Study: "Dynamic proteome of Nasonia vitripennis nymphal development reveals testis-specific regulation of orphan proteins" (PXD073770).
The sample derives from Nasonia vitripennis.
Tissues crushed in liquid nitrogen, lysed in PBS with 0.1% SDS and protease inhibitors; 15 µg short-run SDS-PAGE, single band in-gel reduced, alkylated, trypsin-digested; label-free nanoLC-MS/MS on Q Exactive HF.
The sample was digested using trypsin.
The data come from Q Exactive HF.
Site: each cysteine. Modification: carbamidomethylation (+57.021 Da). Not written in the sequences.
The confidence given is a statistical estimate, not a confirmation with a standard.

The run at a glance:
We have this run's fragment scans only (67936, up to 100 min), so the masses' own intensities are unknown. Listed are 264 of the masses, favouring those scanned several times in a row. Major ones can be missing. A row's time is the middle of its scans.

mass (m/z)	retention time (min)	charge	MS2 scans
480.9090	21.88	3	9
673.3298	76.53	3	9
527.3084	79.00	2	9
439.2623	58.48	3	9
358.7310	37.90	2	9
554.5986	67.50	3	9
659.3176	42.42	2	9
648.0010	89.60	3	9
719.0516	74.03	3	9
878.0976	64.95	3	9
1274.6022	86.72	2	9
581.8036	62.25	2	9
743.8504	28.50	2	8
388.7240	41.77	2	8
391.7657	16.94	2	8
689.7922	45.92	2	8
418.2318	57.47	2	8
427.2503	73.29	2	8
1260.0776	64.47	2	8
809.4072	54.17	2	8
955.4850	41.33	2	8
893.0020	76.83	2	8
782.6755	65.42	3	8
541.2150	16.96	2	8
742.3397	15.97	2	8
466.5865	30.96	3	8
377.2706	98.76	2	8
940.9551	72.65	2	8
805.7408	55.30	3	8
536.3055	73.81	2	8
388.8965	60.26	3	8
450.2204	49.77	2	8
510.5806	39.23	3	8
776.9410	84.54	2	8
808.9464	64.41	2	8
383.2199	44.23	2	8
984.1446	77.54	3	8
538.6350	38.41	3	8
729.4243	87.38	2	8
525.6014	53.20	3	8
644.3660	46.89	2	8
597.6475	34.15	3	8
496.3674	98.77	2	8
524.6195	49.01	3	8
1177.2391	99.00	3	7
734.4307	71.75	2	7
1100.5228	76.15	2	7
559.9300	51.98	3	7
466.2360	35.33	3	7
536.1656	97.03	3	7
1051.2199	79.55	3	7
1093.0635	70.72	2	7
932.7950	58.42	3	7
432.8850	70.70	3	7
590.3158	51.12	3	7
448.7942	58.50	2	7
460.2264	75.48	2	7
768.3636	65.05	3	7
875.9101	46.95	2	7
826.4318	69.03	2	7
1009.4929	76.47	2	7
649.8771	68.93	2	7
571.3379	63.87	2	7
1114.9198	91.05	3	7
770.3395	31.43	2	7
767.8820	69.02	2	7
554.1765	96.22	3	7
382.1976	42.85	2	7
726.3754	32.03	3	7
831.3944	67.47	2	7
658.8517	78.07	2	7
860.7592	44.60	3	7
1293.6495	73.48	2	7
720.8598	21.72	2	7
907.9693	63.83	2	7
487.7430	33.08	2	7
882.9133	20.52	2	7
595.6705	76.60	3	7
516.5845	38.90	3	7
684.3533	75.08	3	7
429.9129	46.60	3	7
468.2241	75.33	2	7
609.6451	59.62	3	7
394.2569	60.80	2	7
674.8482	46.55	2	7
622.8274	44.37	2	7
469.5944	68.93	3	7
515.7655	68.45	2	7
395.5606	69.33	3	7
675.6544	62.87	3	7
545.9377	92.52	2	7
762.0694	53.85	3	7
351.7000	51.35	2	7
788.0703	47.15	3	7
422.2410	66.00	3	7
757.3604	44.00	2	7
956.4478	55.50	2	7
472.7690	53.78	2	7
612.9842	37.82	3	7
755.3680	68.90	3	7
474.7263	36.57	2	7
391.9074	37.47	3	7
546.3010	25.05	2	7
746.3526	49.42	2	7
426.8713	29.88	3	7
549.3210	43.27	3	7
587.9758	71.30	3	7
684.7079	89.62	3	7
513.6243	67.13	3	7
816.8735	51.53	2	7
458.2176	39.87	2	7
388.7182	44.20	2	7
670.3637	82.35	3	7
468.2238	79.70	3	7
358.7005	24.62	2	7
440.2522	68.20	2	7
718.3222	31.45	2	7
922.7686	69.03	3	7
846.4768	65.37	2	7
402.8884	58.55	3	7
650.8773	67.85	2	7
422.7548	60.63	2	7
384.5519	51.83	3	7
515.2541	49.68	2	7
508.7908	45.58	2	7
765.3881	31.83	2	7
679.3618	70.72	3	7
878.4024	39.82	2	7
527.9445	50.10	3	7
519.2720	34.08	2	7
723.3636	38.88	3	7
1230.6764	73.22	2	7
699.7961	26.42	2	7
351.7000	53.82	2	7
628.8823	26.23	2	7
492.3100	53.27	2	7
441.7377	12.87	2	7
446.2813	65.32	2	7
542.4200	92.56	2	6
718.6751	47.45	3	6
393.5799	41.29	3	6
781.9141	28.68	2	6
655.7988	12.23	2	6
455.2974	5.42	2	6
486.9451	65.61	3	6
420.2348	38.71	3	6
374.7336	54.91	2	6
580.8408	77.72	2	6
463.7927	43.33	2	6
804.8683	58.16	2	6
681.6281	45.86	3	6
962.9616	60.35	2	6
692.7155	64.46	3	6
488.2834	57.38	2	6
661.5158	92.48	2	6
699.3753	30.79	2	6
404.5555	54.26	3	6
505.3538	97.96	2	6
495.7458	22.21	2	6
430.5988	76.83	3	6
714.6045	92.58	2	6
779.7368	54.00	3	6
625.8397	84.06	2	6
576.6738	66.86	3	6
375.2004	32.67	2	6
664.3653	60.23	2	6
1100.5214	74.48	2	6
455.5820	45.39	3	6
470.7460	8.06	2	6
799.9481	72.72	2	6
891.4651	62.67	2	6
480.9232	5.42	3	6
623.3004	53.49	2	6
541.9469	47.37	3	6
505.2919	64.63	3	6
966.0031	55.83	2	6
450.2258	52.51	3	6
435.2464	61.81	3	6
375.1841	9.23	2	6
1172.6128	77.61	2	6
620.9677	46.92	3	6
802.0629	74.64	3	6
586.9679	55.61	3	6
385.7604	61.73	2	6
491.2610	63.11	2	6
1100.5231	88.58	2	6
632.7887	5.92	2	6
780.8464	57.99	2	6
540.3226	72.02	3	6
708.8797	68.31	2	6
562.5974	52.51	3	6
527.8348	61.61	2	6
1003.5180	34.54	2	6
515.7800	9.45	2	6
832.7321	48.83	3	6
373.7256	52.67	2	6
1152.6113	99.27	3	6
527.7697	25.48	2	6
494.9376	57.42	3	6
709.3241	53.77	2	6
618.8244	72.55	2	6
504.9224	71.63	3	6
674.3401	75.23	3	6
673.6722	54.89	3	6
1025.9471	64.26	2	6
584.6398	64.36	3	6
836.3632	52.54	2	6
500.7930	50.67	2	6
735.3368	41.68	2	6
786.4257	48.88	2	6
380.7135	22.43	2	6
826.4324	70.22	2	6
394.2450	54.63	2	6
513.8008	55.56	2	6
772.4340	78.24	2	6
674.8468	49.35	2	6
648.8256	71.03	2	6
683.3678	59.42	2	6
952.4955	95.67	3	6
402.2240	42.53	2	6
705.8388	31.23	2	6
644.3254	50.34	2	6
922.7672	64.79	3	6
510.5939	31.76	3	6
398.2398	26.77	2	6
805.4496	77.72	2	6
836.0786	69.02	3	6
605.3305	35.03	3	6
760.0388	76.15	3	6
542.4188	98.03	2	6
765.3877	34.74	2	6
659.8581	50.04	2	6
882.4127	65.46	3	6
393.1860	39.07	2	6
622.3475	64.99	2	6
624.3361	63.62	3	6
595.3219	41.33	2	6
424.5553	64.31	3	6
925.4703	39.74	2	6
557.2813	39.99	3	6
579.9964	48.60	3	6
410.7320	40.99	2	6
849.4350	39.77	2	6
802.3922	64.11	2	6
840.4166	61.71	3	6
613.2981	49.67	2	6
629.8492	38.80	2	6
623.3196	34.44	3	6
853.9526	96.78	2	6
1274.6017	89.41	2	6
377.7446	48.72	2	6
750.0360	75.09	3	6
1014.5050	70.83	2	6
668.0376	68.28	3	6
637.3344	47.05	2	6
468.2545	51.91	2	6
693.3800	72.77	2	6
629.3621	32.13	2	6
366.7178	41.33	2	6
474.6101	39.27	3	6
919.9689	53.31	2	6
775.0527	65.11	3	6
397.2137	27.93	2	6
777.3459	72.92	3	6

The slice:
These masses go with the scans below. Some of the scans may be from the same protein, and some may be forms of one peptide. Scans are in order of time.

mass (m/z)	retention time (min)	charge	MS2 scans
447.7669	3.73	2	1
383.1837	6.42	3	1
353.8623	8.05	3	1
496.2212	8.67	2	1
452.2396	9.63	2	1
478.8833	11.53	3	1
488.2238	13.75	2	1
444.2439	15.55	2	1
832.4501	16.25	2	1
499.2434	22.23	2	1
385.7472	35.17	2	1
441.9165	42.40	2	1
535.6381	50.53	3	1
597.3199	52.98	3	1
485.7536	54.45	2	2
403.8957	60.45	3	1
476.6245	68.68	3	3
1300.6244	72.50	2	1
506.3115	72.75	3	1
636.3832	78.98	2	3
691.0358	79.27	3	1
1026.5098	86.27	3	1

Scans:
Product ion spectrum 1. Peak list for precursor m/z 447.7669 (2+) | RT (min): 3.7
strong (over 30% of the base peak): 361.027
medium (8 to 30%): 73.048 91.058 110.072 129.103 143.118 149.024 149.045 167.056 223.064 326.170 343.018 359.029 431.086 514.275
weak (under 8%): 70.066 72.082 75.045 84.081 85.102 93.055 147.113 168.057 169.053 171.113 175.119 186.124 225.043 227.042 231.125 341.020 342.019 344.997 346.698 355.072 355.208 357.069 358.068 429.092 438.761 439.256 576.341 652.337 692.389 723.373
Assigned peaks: none made
Peptide call: unknown

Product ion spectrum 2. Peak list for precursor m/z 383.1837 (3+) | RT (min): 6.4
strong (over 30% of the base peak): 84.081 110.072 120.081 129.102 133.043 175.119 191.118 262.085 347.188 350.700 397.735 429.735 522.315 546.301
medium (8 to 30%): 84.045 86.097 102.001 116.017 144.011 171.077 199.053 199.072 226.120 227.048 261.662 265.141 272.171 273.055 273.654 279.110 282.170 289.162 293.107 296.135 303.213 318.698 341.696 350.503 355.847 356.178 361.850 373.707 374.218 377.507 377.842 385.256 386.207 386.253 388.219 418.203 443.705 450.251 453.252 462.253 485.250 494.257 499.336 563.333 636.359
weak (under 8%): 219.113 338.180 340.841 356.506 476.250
Assigned peaks:
84.081: immonium K-NH3
110.072: immonium H
546.301: y4-NH3
429.735: y7^2
397.735: y7-CH4SO^2
175.119: y1
133.043: a1
350.700: y5^2
262.085: a2
318.698: y5-CH4SO^2
485.250: y8-H2O^2
563.333: y4
273.654: y4-NH3^2
499.336: y4-CH4SO
86.097: immonium L/I
494.257: y8^2
450.251: y3
386.253: y3-CH4SO
296.135: int(SAH)
377.842: precursor-NH3^3 isotope
361.850: precursor-CH4SO^3
84.045: immonium E-H2O
377.507: precursor-NH3^3
303.213: y2
282.170: y4^2
293.107: b5^2
Peptide call: CESAHLM[+15.9949]KR
Probability: 0.99
Source protein: Large ribosomal subunit protein eL24 (100118205, A0A7M7IWY5)

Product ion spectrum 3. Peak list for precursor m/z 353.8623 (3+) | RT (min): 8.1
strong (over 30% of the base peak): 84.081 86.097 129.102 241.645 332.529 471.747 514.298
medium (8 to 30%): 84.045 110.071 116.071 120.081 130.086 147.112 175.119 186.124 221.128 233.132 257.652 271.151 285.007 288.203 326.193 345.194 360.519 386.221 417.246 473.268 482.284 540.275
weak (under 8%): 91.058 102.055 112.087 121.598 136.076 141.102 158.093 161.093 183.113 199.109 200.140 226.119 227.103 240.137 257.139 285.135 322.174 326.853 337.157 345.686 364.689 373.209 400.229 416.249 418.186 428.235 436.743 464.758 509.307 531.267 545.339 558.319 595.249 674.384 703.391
Assigned peaks:
86.097: immonium L/I
514.298: y4
84.081: immonium K-NH3
332.529: precursor-CH4SO^3
257.652: y4^2
288.203: y2
175.119: y1
271.151: b2
84.045: immonium E-H2O
417.246: y3
482.284: b4-CH4SO
418.186: b3
102.055: immonium E
112.087: immonium R-NH3
322.174: b5^2
158.093: y1-NH3
Peptide call: RNM[+15.9949]KPEIR
Probability: 0.99
Source protein: Large ribosomal subunit protein eL24 (100118205, A0A7M7IWY5)

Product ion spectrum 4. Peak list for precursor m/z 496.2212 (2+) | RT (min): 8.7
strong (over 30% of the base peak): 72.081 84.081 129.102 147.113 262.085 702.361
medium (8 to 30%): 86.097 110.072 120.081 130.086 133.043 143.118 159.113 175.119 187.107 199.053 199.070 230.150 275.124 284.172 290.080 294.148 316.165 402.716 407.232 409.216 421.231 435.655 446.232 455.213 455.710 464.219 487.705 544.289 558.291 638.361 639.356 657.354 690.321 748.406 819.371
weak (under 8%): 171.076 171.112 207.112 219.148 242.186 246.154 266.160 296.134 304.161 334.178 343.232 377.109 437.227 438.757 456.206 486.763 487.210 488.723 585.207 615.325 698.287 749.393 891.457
Against scan 2, the neutral mass is about 156.10 Da lighter. Moved by the same mass: scan 2's y2 to 147.113 (y1 here), y3 to 294.148 (y2 here), y4 to 407.232 (y3 here).
Assigned peaks:
129.102: y1-H2O
262.085: a2
147.113: y1
84.081: immonium K-NH3
702.361: y6
133.043: a1
290.080: b2
638.361: y6-CH4SO
130.086: y1-NH3
464.219: precursor-CH4SO^2
110.072: immonium H
487.705: precursor-NH3^2
294.148: y2
86.097: immonium L/I
544.289: y4
230.150: y2-CH4SO
409.216: int(SAHL)
407.232: y3
487.210: precursor-H2O^2
377.109: b3
296.134: int(SAH)
698.287: b6
343.232: y3-CH4SO
585.207: b5
615.325: y5
Peptide call: CESAHLM[+15.9949]K
Probability: 0.99
Source protein: Large ribosomal subunit protein eL24 (100118205, A0A7M7IWY5)
Further peaks fit a co-eluting peptide: VSFVHHHK [z=2] - b2 187.107, y2 284.172, b3 334.178, y3 421.231, y4 558.291, y5 657.354, y7 891.457

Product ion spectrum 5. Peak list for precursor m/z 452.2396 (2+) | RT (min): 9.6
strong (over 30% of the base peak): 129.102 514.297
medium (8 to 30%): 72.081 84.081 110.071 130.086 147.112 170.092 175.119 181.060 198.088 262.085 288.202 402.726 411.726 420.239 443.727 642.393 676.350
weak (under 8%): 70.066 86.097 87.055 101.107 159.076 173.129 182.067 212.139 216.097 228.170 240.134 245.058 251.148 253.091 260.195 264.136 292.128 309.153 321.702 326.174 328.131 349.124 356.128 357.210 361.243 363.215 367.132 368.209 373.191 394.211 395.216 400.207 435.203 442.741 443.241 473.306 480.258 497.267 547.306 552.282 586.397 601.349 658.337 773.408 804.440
Against scan 3, this peptide measures about 156.10 Da lighter. Recurring here: that scan's y1, y2 and y4. Shifted by that mass: scan 3's b3 to 262.085 (b2 here).
Assigned peaks:
514.297: y4
84.081: immonium K-NH3
420.239: precursor-CH4SO^2
288.202: y2
642.393: y5
262.085: b2
175.119: y1
443.727: precursor-NH3^2
198.088: b2-CH4SO
395.216: y6^2
86.097: immonium L/I
87.055: a1
321.702: y5^2
245.058: b2-NH3
70.066: immonium P
101.107: immonium K
373.191: int(M[+15.9949]KP)
497.267: y4-NH3
Peptide call: NM[+15.9949]KPEIR
Probability: 0.99
Source protein: Large ribosomal subunit protein eL24 (100118205, A0A7M7IWY5)

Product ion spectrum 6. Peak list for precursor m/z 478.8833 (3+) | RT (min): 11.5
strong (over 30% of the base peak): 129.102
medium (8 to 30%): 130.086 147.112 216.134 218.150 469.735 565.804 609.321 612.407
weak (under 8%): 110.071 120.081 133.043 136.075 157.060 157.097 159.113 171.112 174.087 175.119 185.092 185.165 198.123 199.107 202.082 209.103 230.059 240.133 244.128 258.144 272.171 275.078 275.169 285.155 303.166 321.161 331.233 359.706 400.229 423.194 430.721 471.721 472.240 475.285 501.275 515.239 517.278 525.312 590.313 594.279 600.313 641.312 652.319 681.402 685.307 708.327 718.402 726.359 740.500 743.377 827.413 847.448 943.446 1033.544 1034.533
Assigned peaks:
110.071: immonium H
708.327: y7
423.194: y8^2
471.721: y9^2
175.119: y1
120.081: immonium F
594.279: y6
174.087: a2
202.082: b2
515.239: y10^2
Peptide call: NSGFSPHNGSTSSR
Probability: 0.90
Source protein: non-specific serine/threonine protein kinase (A0A7M7QUU9)

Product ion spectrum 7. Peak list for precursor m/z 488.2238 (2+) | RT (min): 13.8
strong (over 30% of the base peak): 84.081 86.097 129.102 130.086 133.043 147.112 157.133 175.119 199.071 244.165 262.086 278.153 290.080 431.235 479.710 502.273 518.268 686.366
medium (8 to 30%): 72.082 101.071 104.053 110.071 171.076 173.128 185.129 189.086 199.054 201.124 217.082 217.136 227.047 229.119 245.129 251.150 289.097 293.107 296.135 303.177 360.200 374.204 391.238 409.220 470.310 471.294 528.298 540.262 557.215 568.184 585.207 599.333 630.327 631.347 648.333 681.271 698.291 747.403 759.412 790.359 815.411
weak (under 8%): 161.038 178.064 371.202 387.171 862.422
Relative to scan 4, the neutral mass is about 15.99 Da lighter. Recurring here: scan 4's b2, b5, b6 and y1. Moved by the same mass: that scan's y2 to 278.153, y3 to 391.238, y4 to 528.298, y5 to 599.333, y6 to 686.366.
Assigned peaks:
133.043: a1
147.112: y1
86.097: immonium L/I
686.366: y6
129.102: y1-H2O
262.086: a2
84.081: immonium K-NH3
278.153: y2
130.086: y1-NH3
479.710: precursor-NH3^2
290.080: b2
199.071: int(ES-H2O)
110.071: immonium H
409.220: int(SAHL)
296.135: int(SAH)
104.053: immonium M
585.207: b5
189.086: int(ES-CO)
391.238: y3
528.298: y4
698.291: b6
217.082: int(ES)
599.333: y5
251.150: int(HL)
815.411: y7
557.215: a5
217.136: int(LM-CO)
245.129: int(LM)
293.107: b5^2
Peptide call: CESAHLMK
Probability: 0.99
Source protein: Large ribosomal subunit protein eL24 (100118205, A0A7M7IWY5)

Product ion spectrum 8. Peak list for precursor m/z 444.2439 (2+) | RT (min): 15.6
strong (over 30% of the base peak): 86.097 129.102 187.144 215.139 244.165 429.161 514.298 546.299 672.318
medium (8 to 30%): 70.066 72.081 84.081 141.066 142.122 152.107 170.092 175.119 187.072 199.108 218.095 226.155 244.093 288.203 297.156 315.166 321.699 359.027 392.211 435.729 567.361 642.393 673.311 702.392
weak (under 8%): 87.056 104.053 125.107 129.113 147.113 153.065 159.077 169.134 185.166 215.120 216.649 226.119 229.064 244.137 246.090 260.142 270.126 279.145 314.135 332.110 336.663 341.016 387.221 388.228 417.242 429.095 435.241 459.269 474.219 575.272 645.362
Compared with scan 5, the neutral mass is about 15.99 Da lighter. Recurring here: that scan's y1, y2, y4, y5 and y5^2. Shifted by that mass, divided by the ion's charge: that scan's b2 to 246.090, y6^2 to 387.221.
Assigned peaks:
514.298: y4
86.097: immonium L/I
288.203: y2
175.119: y1
642.393: y5
218.095: a2
70.066: immonium P
84.081: immonium K-NH3
321.699: y5^2
435.729: precursor-NH3^2
246.090: b2
104.053: immonium M
229.064: b2-NH3
387.221: y6^2
129.113: immonium R
87.056: a1
417.242: y3
Peptide call: NMKPEIR
Probability: 0.99
Source protein: Large ribosomal subunit protein eL24 (100118205, A0A7M7IWY5)
Further peaks fit a co-eluting peptide: ADGVSAVNR [z=2] - b2 187.072, b3 244.093, y3 388.228, y4 459.269, y5 546.299, y6 645.362, y7 702.392

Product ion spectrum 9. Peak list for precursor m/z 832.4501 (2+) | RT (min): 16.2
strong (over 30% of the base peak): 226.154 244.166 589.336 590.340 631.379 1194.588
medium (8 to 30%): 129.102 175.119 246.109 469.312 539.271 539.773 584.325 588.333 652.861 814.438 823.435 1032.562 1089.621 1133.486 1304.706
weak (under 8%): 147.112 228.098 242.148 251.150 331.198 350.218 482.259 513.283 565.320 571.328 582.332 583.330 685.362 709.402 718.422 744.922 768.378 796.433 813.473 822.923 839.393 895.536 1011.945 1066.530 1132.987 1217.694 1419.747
Assigned peaks:
244.166: y2
1194.588: b12
226.154: y2-H2O
469.312: y4
1089.621: y10
1304.706: y12
823.435: precursor-NH3^2
246.109: b3
129.102: y1-H2O
652.861: y12^2
228.098: b3-H2O
768.378: b8
1066.530: b11
1419.747: b14
895.536: y8
147.112: y1
1217.694: y11
744.922: y14^2
709.402: y13^2
839.393: b9
Peptide call: SSAISQGHANLQPKPK selected as M+1
Probability: 0.99
Source protein: non-specific serine/threonine protein kinase (A0A7M7QUU9)

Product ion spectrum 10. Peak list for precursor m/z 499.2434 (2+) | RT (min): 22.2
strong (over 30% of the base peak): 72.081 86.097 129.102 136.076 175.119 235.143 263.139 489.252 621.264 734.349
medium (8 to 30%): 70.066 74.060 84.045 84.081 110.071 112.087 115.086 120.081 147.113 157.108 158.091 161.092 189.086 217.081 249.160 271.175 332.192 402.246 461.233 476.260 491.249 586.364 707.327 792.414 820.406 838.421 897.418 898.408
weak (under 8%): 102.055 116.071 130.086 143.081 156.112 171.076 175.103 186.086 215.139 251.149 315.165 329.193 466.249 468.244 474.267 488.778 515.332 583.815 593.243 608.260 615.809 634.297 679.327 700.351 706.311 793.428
Assigned peaks:
136.076: immonium Y
235.143: a2
86.097: immonium L/I
72.081: immonium V
734.349: y6
129.102: y1-H2O
263.139: b2
621.264: y5
84.081: immonium K-NH3
147.113: y1
158.091: int(GQ-CO)
897.418: y7
332.192: y3
461.233: y4
84.045: immonium E-H2O
130.086: y1-NH3
102.055: immonium E
315.165: y3-NH3
186.086: int(GQ)
Peptide call: VYICEGQK selected as M+1
Probability: 0.90
Alternative assignments: VYTCVAER - 0.05
Source protein: Troponin I (A0A7M7LRR9)

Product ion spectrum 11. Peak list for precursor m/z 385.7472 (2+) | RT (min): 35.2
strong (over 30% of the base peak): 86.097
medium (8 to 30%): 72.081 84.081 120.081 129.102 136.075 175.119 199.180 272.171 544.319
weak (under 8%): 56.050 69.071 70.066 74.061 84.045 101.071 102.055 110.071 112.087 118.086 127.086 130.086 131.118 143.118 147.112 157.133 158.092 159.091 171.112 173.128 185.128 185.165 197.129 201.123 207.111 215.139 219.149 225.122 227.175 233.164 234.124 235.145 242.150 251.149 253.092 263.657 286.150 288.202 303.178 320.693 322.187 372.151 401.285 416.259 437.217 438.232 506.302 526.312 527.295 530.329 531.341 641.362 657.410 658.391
Assigned peaks:
86.097: immonium L/I
199.180: a2
175.119: y1
544.319: y5
84.045: immonium Q-NH3
101.071: immonium Q
227.175: b2
320.693: y6-NH3^2
303.178: y3
286.150: y3-NH3
657.410: y6
527.295: y5-NH3
158.092: y1-NH3
112.087: immonium R-NH3
Peptide call: LLLQGAR
Probability: 0.85
Alternative assignments: another sequence or form - 0.15
Source protein: Uncharacterized protein (A0A7M7LS53)

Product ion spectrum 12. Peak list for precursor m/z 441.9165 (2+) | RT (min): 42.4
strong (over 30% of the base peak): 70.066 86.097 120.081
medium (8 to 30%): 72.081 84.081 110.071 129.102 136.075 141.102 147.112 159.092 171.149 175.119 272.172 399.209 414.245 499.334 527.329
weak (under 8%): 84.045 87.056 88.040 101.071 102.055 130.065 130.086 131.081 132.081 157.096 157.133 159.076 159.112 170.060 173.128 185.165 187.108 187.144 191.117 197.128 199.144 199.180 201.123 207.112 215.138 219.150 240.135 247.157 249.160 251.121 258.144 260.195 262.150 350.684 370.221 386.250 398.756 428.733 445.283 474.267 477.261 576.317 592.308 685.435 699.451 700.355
Assigned peaks: none made
Peptide call: unassigned

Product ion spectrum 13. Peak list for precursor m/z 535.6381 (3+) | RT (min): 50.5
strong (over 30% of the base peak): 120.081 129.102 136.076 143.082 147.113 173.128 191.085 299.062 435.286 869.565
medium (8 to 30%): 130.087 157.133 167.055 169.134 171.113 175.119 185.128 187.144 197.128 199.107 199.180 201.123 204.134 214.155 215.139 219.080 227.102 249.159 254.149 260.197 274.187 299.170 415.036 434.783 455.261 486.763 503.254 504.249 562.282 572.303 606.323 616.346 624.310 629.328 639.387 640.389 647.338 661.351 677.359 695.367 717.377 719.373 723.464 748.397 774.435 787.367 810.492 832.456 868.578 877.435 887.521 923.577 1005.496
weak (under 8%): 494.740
Assigned peaks:
129.102: y1-H2O
147.113: y1
136.076: immonium Y
717.377: y7
130.087: y1-NH3
647.338: b5
629.328: b5-H2O
214.155: a2
Peptide call: QILEYLKPGETVSK
Probability: 0.60
Alternative assignments: another sequence or form - 0.40
Source protein: GYF domain-containing protein (A0A7M7Q728), if the peptide is right
Further peaks fit a co-eluting peptide: SMGTLIQEAATDSKR [z=3] - y1 175.119, b2 219.080, y5 606.323, y6 677.359, y7 748.397, y8 877.435, y9 1005.496

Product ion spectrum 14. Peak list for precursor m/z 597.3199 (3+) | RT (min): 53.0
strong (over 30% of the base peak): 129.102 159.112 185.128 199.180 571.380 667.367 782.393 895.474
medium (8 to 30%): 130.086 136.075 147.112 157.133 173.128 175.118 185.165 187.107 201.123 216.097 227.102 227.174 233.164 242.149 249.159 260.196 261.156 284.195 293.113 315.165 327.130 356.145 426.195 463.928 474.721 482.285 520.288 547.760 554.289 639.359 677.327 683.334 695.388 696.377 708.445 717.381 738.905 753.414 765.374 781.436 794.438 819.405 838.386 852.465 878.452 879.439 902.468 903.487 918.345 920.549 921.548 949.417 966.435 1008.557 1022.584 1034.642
Assigned peaks:
782.393: b7
895.474: b8
667.367: y6
683.334: b6
201.123: a2
1008.557: b9
175.118: y1
765.374: b7-NH3
482.285: y4
327.130: int(PDN)
781.436: y14^2
717.381: y13^2
426.195: int(PDNV)
878.452: b8-NH3
Peptide call: DIKPDNVLLDANGHIR
Probability: 0.90
Source protein: non-specific serine/threonine protein kinase (A0A7M7QUU9)

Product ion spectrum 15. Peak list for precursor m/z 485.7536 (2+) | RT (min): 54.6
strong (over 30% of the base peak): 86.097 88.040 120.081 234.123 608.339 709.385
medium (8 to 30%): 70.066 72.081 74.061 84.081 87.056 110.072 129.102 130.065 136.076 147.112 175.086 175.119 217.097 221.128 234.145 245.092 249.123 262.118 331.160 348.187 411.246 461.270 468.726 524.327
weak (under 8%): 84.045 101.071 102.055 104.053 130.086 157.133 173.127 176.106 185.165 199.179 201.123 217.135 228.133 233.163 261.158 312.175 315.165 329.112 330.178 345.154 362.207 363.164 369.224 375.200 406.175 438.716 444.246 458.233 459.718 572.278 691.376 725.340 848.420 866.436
Assigned peaks:
234.123: a2
120.081: immonium F
86.097: immonium L/I
709.385: y6
608.339: y5
461.270: y4
348.187: y3
129.102: y1-H2O
262.118: b2
249.123: int(FT)
87.056: a1
147.112: y1
221.128: int(FT-CO)
84.081: immonium K-NH3
234.145: y2
74.061: immonium T
245.092: b2-NH3
331.160: y3-NH3
691.376: y6-H2O
228.133: int(LN)
444.246: y4-NH3
130.086: y1-NH3
363.164: b3
345.154: b3-H2O
261.158: int(FL)
362.207: int(TFL)
330.178: y3-H2O
315.165: int(LNS)
233.163: int(FL-CO)
375.200: int(FLN)
Peptide call: NFTFLNSK
Probability: 0.99
Source protein: Large ribosomal subunit protein eL24 (100118205, A0A7M7IWY5)

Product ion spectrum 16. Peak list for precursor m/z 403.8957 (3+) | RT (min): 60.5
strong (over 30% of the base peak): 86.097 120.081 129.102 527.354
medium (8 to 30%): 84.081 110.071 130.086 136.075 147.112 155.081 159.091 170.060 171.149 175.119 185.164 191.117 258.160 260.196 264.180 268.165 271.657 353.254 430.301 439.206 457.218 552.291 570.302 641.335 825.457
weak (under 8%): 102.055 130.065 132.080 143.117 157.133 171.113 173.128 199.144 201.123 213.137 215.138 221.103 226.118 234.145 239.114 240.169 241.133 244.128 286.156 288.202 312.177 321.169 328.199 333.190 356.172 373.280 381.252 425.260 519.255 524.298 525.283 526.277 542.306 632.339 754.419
Assigned peaks:
86.097: immonium L/I
159.091: immonium W
641.335: y5
258.160: a2
110.071: immonium H
175.119: y1
825.457: y7
754.419: y6
425.260: y3
312.177: y2
102.055: immonium E
286.156: b2
321.169: y5^2
213.137: y3^2
Peptide call: WVVALSELHR
Probability: 0.99
Source protein: non-specific serine/threonine protein kinase (A0A7M7QUU9)
Further peaks fit a co-eluting peptide: FAHTLIPGLIK [z=3] - y1 147.112, y2 260.196, b3 356.172, y3 373.280, y4 430.301, b4 457.218, y5 527.354, b5 570.302

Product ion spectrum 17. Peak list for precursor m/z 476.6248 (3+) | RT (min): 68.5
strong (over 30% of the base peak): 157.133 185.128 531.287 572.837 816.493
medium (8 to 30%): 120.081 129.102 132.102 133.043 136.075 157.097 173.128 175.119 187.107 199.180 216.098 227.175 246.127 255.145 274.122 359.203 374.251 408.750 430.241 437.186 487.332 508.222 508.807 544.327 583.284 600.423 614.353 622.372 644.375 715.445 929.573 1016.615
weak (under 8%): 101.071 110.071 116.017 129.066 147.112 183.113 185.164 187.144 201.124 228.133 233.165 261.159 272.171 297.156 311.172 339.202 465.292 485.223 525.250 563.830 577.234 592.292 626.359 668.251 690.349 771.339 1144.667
Assigned peaks:
157.133: a2
816.493: y7
185.128: b2
572.837: y11^2
175.119: y1
715.445: y6
622.372: y12^2
508.807: y9^2
129.102: int(VG-CO)
157.097: int(VG)
487.332: y4
929.573: y8
600.423: y5
1016.615: y9
374.251: y3
216.098: int(GAS)
544.327: y10^2
408.750: y7^2
227.175: int(IL)
199.180: int(IL-CO)
173.128: int(SL-CO)
201.124: int(SL)
465.292: y8^2
563.830: y11-H2O^2
183.113: int(SL-H2O)
101.071: int(GA-CO)
129.066: int(GA)
228.133: int(VGA)
1144.667: y11
Peptide call: AIVGASLTDILAKR
Probability: 0.99
Source protein: Large ribosomal subunit protein eL24 (100118205, A0A7M7IWY5)
Further peaks fit a co-eluting peptide: CLYACLLTASPR [z=3] - y2 272.171, b2 274.122, y3 359.203, y4 430.241, b3 437.186, b4 508.222, y5 531.287, y6 644.375, b5 668.251

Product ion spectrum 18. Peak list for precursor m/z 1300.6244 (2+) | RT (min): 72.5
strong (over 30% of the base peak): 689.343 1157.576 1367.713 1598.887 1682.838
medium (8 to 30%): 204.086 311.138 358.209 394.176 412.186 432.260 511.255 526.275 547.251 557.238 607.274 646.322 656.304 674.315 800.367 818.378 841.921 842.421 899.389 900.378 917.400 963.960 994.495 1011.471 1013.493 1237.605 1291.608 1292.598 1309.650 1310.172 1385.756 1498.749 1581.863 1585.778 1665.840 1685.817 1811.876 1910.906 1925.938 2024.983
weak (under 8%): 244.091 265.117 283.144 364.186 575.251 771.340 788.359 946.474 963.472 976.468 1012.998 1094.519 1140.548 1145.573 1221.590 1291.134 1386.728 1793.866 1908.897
Assigned peaks: none made
Peptide call: unassigned

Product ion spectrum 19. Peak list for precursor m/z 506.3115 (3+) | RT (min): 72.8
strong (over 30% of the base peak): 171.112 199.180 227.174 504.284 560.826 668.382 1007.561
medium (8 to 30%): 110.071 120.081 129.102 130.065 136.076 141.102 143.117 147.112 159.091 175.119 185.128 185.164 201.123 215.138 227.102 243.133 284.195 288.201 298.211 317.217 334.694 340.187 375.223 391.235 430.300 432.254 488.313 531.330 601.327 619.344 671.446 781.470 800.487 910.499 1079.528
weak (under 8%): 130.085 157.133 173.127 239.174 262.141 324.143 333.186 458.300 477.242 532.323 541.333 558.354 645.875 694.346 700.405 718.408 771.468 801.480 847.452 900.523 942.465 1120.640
Assigned peaks:
504.284: y9^2
199.180: a2
1007.561: y9
227.174: b2
668.382: y6
171.112: int(AV)
560.826: y10^2
143.117: int(AV-CO)
227.102: int(PE)
531.330: y5
432.254: y4
781.470: y7
284.195: int(LAV)
391.235: y7^2
175.119: y1
298.211: b3
340.187: int(LPE)
110.071: immonium H
185.128: int(LA)
910.499: y8
215.138: int(EI-CO)
243.133: int(EI)
334.694: y6^2
477.242: int(PEIH)
333.186: y3
157.133: int(LA-CO)
645.875: y12^2
1120.640: y10
Peptide call: LLAVLPEIHVVASR
Probability: 0.99
Source protein: Nuclear hormone receptor FTZ-F1 (A0A7M7IU95)

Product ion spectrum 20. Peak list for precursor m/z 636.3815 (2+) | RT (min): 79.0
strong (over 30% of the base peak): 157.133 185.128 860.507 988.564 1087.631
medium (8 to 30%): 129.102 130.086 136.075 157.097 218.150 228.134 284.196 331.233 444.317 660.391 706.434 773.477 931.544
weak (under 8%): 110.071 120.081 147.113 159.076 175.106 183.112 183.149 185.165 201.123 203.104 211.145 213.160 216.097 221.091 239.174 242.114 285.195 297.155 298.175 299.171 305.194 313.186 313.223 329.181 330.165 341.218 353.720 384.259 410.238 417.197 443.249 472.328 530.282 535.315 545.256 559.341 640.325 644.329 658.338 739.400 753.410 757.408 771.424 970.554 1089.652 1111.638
Against scan 17, the neutral mass is about 156.10 Da lighter. Shared peaks include scan 17's b2. Shifted by that mass: that scan's y3 to 218.150 (y2 here), y4 to 331.233 (y3 here), y5 to 444.317 (y4 here), y6 to 559.341 (y5 here), y7 to 660.391 (y6 here).
Assigned peaks:
157.133: a2
185.128: b2
988.564: y10
860.507: y8
1087.631: y11
931.544: y9
660.391: y6
157.097: int(VG)
444.317: y4
773.477: y7
331.233: y3
218.150: y2
228.134: int(VGA)
284.196: b3
129.102: y1-H2O
130.086: y1-NH3
559.341: y5
185.165: int(IV-CO)
341.218: b4
147.113: y1
970.554: y10-H2O
329.181: int(GASL)
201.123: y2-NH3
330.165: int(LTD)
443.249: int(LTDI)
417.197: int(SLTD)
159.076: int(AS)
213.160: int(IV)
535.315: y11-H2O^2
216.097: int(GAS)
313.223: y3-H2O
Peptide call: AIVGASLTDILAK
Probability: 0.99
Source protein: Large ribosomal subunit protein eL24 (100118205, A0A7M7IWY5)

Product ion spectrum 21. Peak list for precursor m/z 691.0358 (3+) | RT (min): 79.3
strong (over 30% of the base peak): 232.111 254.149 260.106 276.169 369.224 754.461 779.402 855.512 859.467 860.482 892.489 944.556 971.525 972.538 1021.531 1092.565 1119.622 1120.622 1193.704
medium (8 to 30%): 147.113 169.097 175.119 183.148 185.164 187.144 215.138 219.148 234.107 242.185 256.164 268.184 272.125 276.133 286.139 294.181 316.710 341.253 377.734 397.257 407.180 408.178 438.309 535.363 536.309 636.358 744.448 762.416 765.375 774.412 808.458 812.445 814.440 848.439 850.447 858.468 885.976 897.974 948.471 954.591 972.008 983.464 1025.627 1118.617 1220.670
Assigned peaks:
1193.704: y11
754.461: y6
855.512: y7
254.149: b3-H2O
369.224: y6-NH3^2
242.185: y2-H2O
286.139: int(LGD)
377.734: y6^2
147.113: y1
814.440: y15^2
1025.627: y9
397.257: y3
954.591: y8
272.125: int(PSS)
Peptide call: GTLGDPSSYPAAVTPFLHIK
Probability: 0.90
Source protein: Nuclear hormone receptor FTZ-F1 (A0A7M7IU95)

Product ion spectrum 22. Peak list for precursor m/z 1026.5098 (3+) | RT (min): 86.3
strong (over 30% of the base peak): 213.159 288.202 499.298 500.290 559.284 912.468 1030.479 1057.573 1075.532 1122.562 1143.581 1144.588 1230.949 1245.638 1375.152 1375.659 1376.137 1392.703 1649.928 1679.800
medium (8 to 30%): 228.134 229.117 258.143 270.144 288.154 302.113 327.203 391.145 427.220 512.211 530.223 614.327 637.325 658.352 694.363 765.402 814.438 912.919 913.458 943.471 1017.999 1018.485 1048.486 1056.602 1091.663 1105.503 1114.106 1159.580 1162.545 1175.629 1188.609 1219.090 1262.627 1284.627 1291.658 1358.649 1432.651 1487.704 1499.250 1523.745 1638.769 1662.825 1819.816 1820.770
Assigned peaks: none made
Peptide call: not identified

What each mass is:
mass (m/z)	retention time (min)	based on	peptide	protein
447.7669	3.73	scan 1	unassigned	-
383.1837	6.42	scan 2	CESAHLM[+15.9949]KR	Large ribosomal subunit protein eL24 (A0A7M7IWY5)
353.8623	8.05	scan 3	RNM[+15.9949]KPEIR	Large ribosomal subunit protein eL24 (A0A7M7IWY5)
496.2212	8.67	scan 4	CESAHLM[+15.9949]K	Large ribosomal subunit protein eL24 (A0A7M7IWY5)
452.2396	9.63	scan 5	NM[+15.9949]KPEIR	Large ribosomal subunit protein eL24 (A0A7M7IWY5)
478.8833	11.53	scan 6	NSGFSPHNGSTSSR	non-specific serine/threonine protein kinase (A0A7M7QUU9)
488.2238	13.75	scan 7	CESAHLMK	Large ribosomal subunit protein eL24 (A0A7M7IWY5)
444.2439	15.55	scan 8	NMKPEIR	Large ribosomal subunit protein eL24 (A0A7M7IWY5)
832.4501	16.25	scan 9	SSAISQGHANLQPKPK selected as M+1	non-specific serine/threonine protein kinase (A0A7M7QUU9)
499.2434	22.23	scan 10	VYICEGQK selected as M+1	Troponin I (A0A7M7LRR9)
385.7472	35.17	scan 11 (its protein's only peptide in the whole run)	LLLQGAR	Uncharacterized protein (A0A7M7LS53) (rests on one peptide)
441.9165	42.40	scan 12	unassigned	-
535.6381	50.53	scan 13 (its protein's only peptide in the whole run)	QILEYLKPGETVSK (uncertain)	GYF domain-containing protein (A0A7M7Q728), if the peptide is right (rests on one peptide)
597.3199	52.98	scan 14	DIKPDNVLLDANGHIR	non-specific serine/threonine protein kinase (A0A7M7QUU9)
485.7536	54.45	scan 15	NFTFLNSK	Large ribosomal subunit protein eL24 (A0A7M7IWY5)
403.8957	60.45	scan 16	WVVALSELHR	non-specific serine/threonine protein kinase (A0A7M7QUU9)
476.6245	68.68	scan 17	AIVGASLTDILAKR	Large ribosomal subunit protein eL24 (A0A7M7IWY5)
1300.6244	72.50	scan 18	unassigned	-
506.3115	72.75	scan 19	LLAVLPEIHVVASR	Nuclear hormone receptor FTZ-F1 (A0A7M7IU95)
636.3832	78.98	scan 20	AIVGASLTDILAK	Large ribosomal subunit protein eL24 (A0A7M7IWY5)
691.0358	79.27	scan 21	GTLGDPSSYPAAVTPFLHIK	Nuclear hormone receptor FTZ-F1 (A0A7M7IU95)
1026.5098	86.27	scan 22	unassigned	-

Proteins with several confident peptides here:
- Scans 2, 3, 4, 5, 7, 8, 15, 17 and 20: 7 peptides of Large ribosomal subunit protein eL24 (100118205, A0A7M7IWY5). These scans cover residues 28-44 and 81-101 of its 154 residues.
- Scans 6, 9, 14 and 16: 4 peptides of non-specific serine/threonine protein kinase (A0A7M7QUU9). These scans cover residues 244-259, 1041-1056, 1236-1245 and 1700-1713 of its 1797 residues.
- Scans 19 and 21: 2 peptides of Nuclear hormone receptor FTZ-F1 (A0A7M7IU95). These scans cover residues 403-422 and 753-766 of its 795 residues.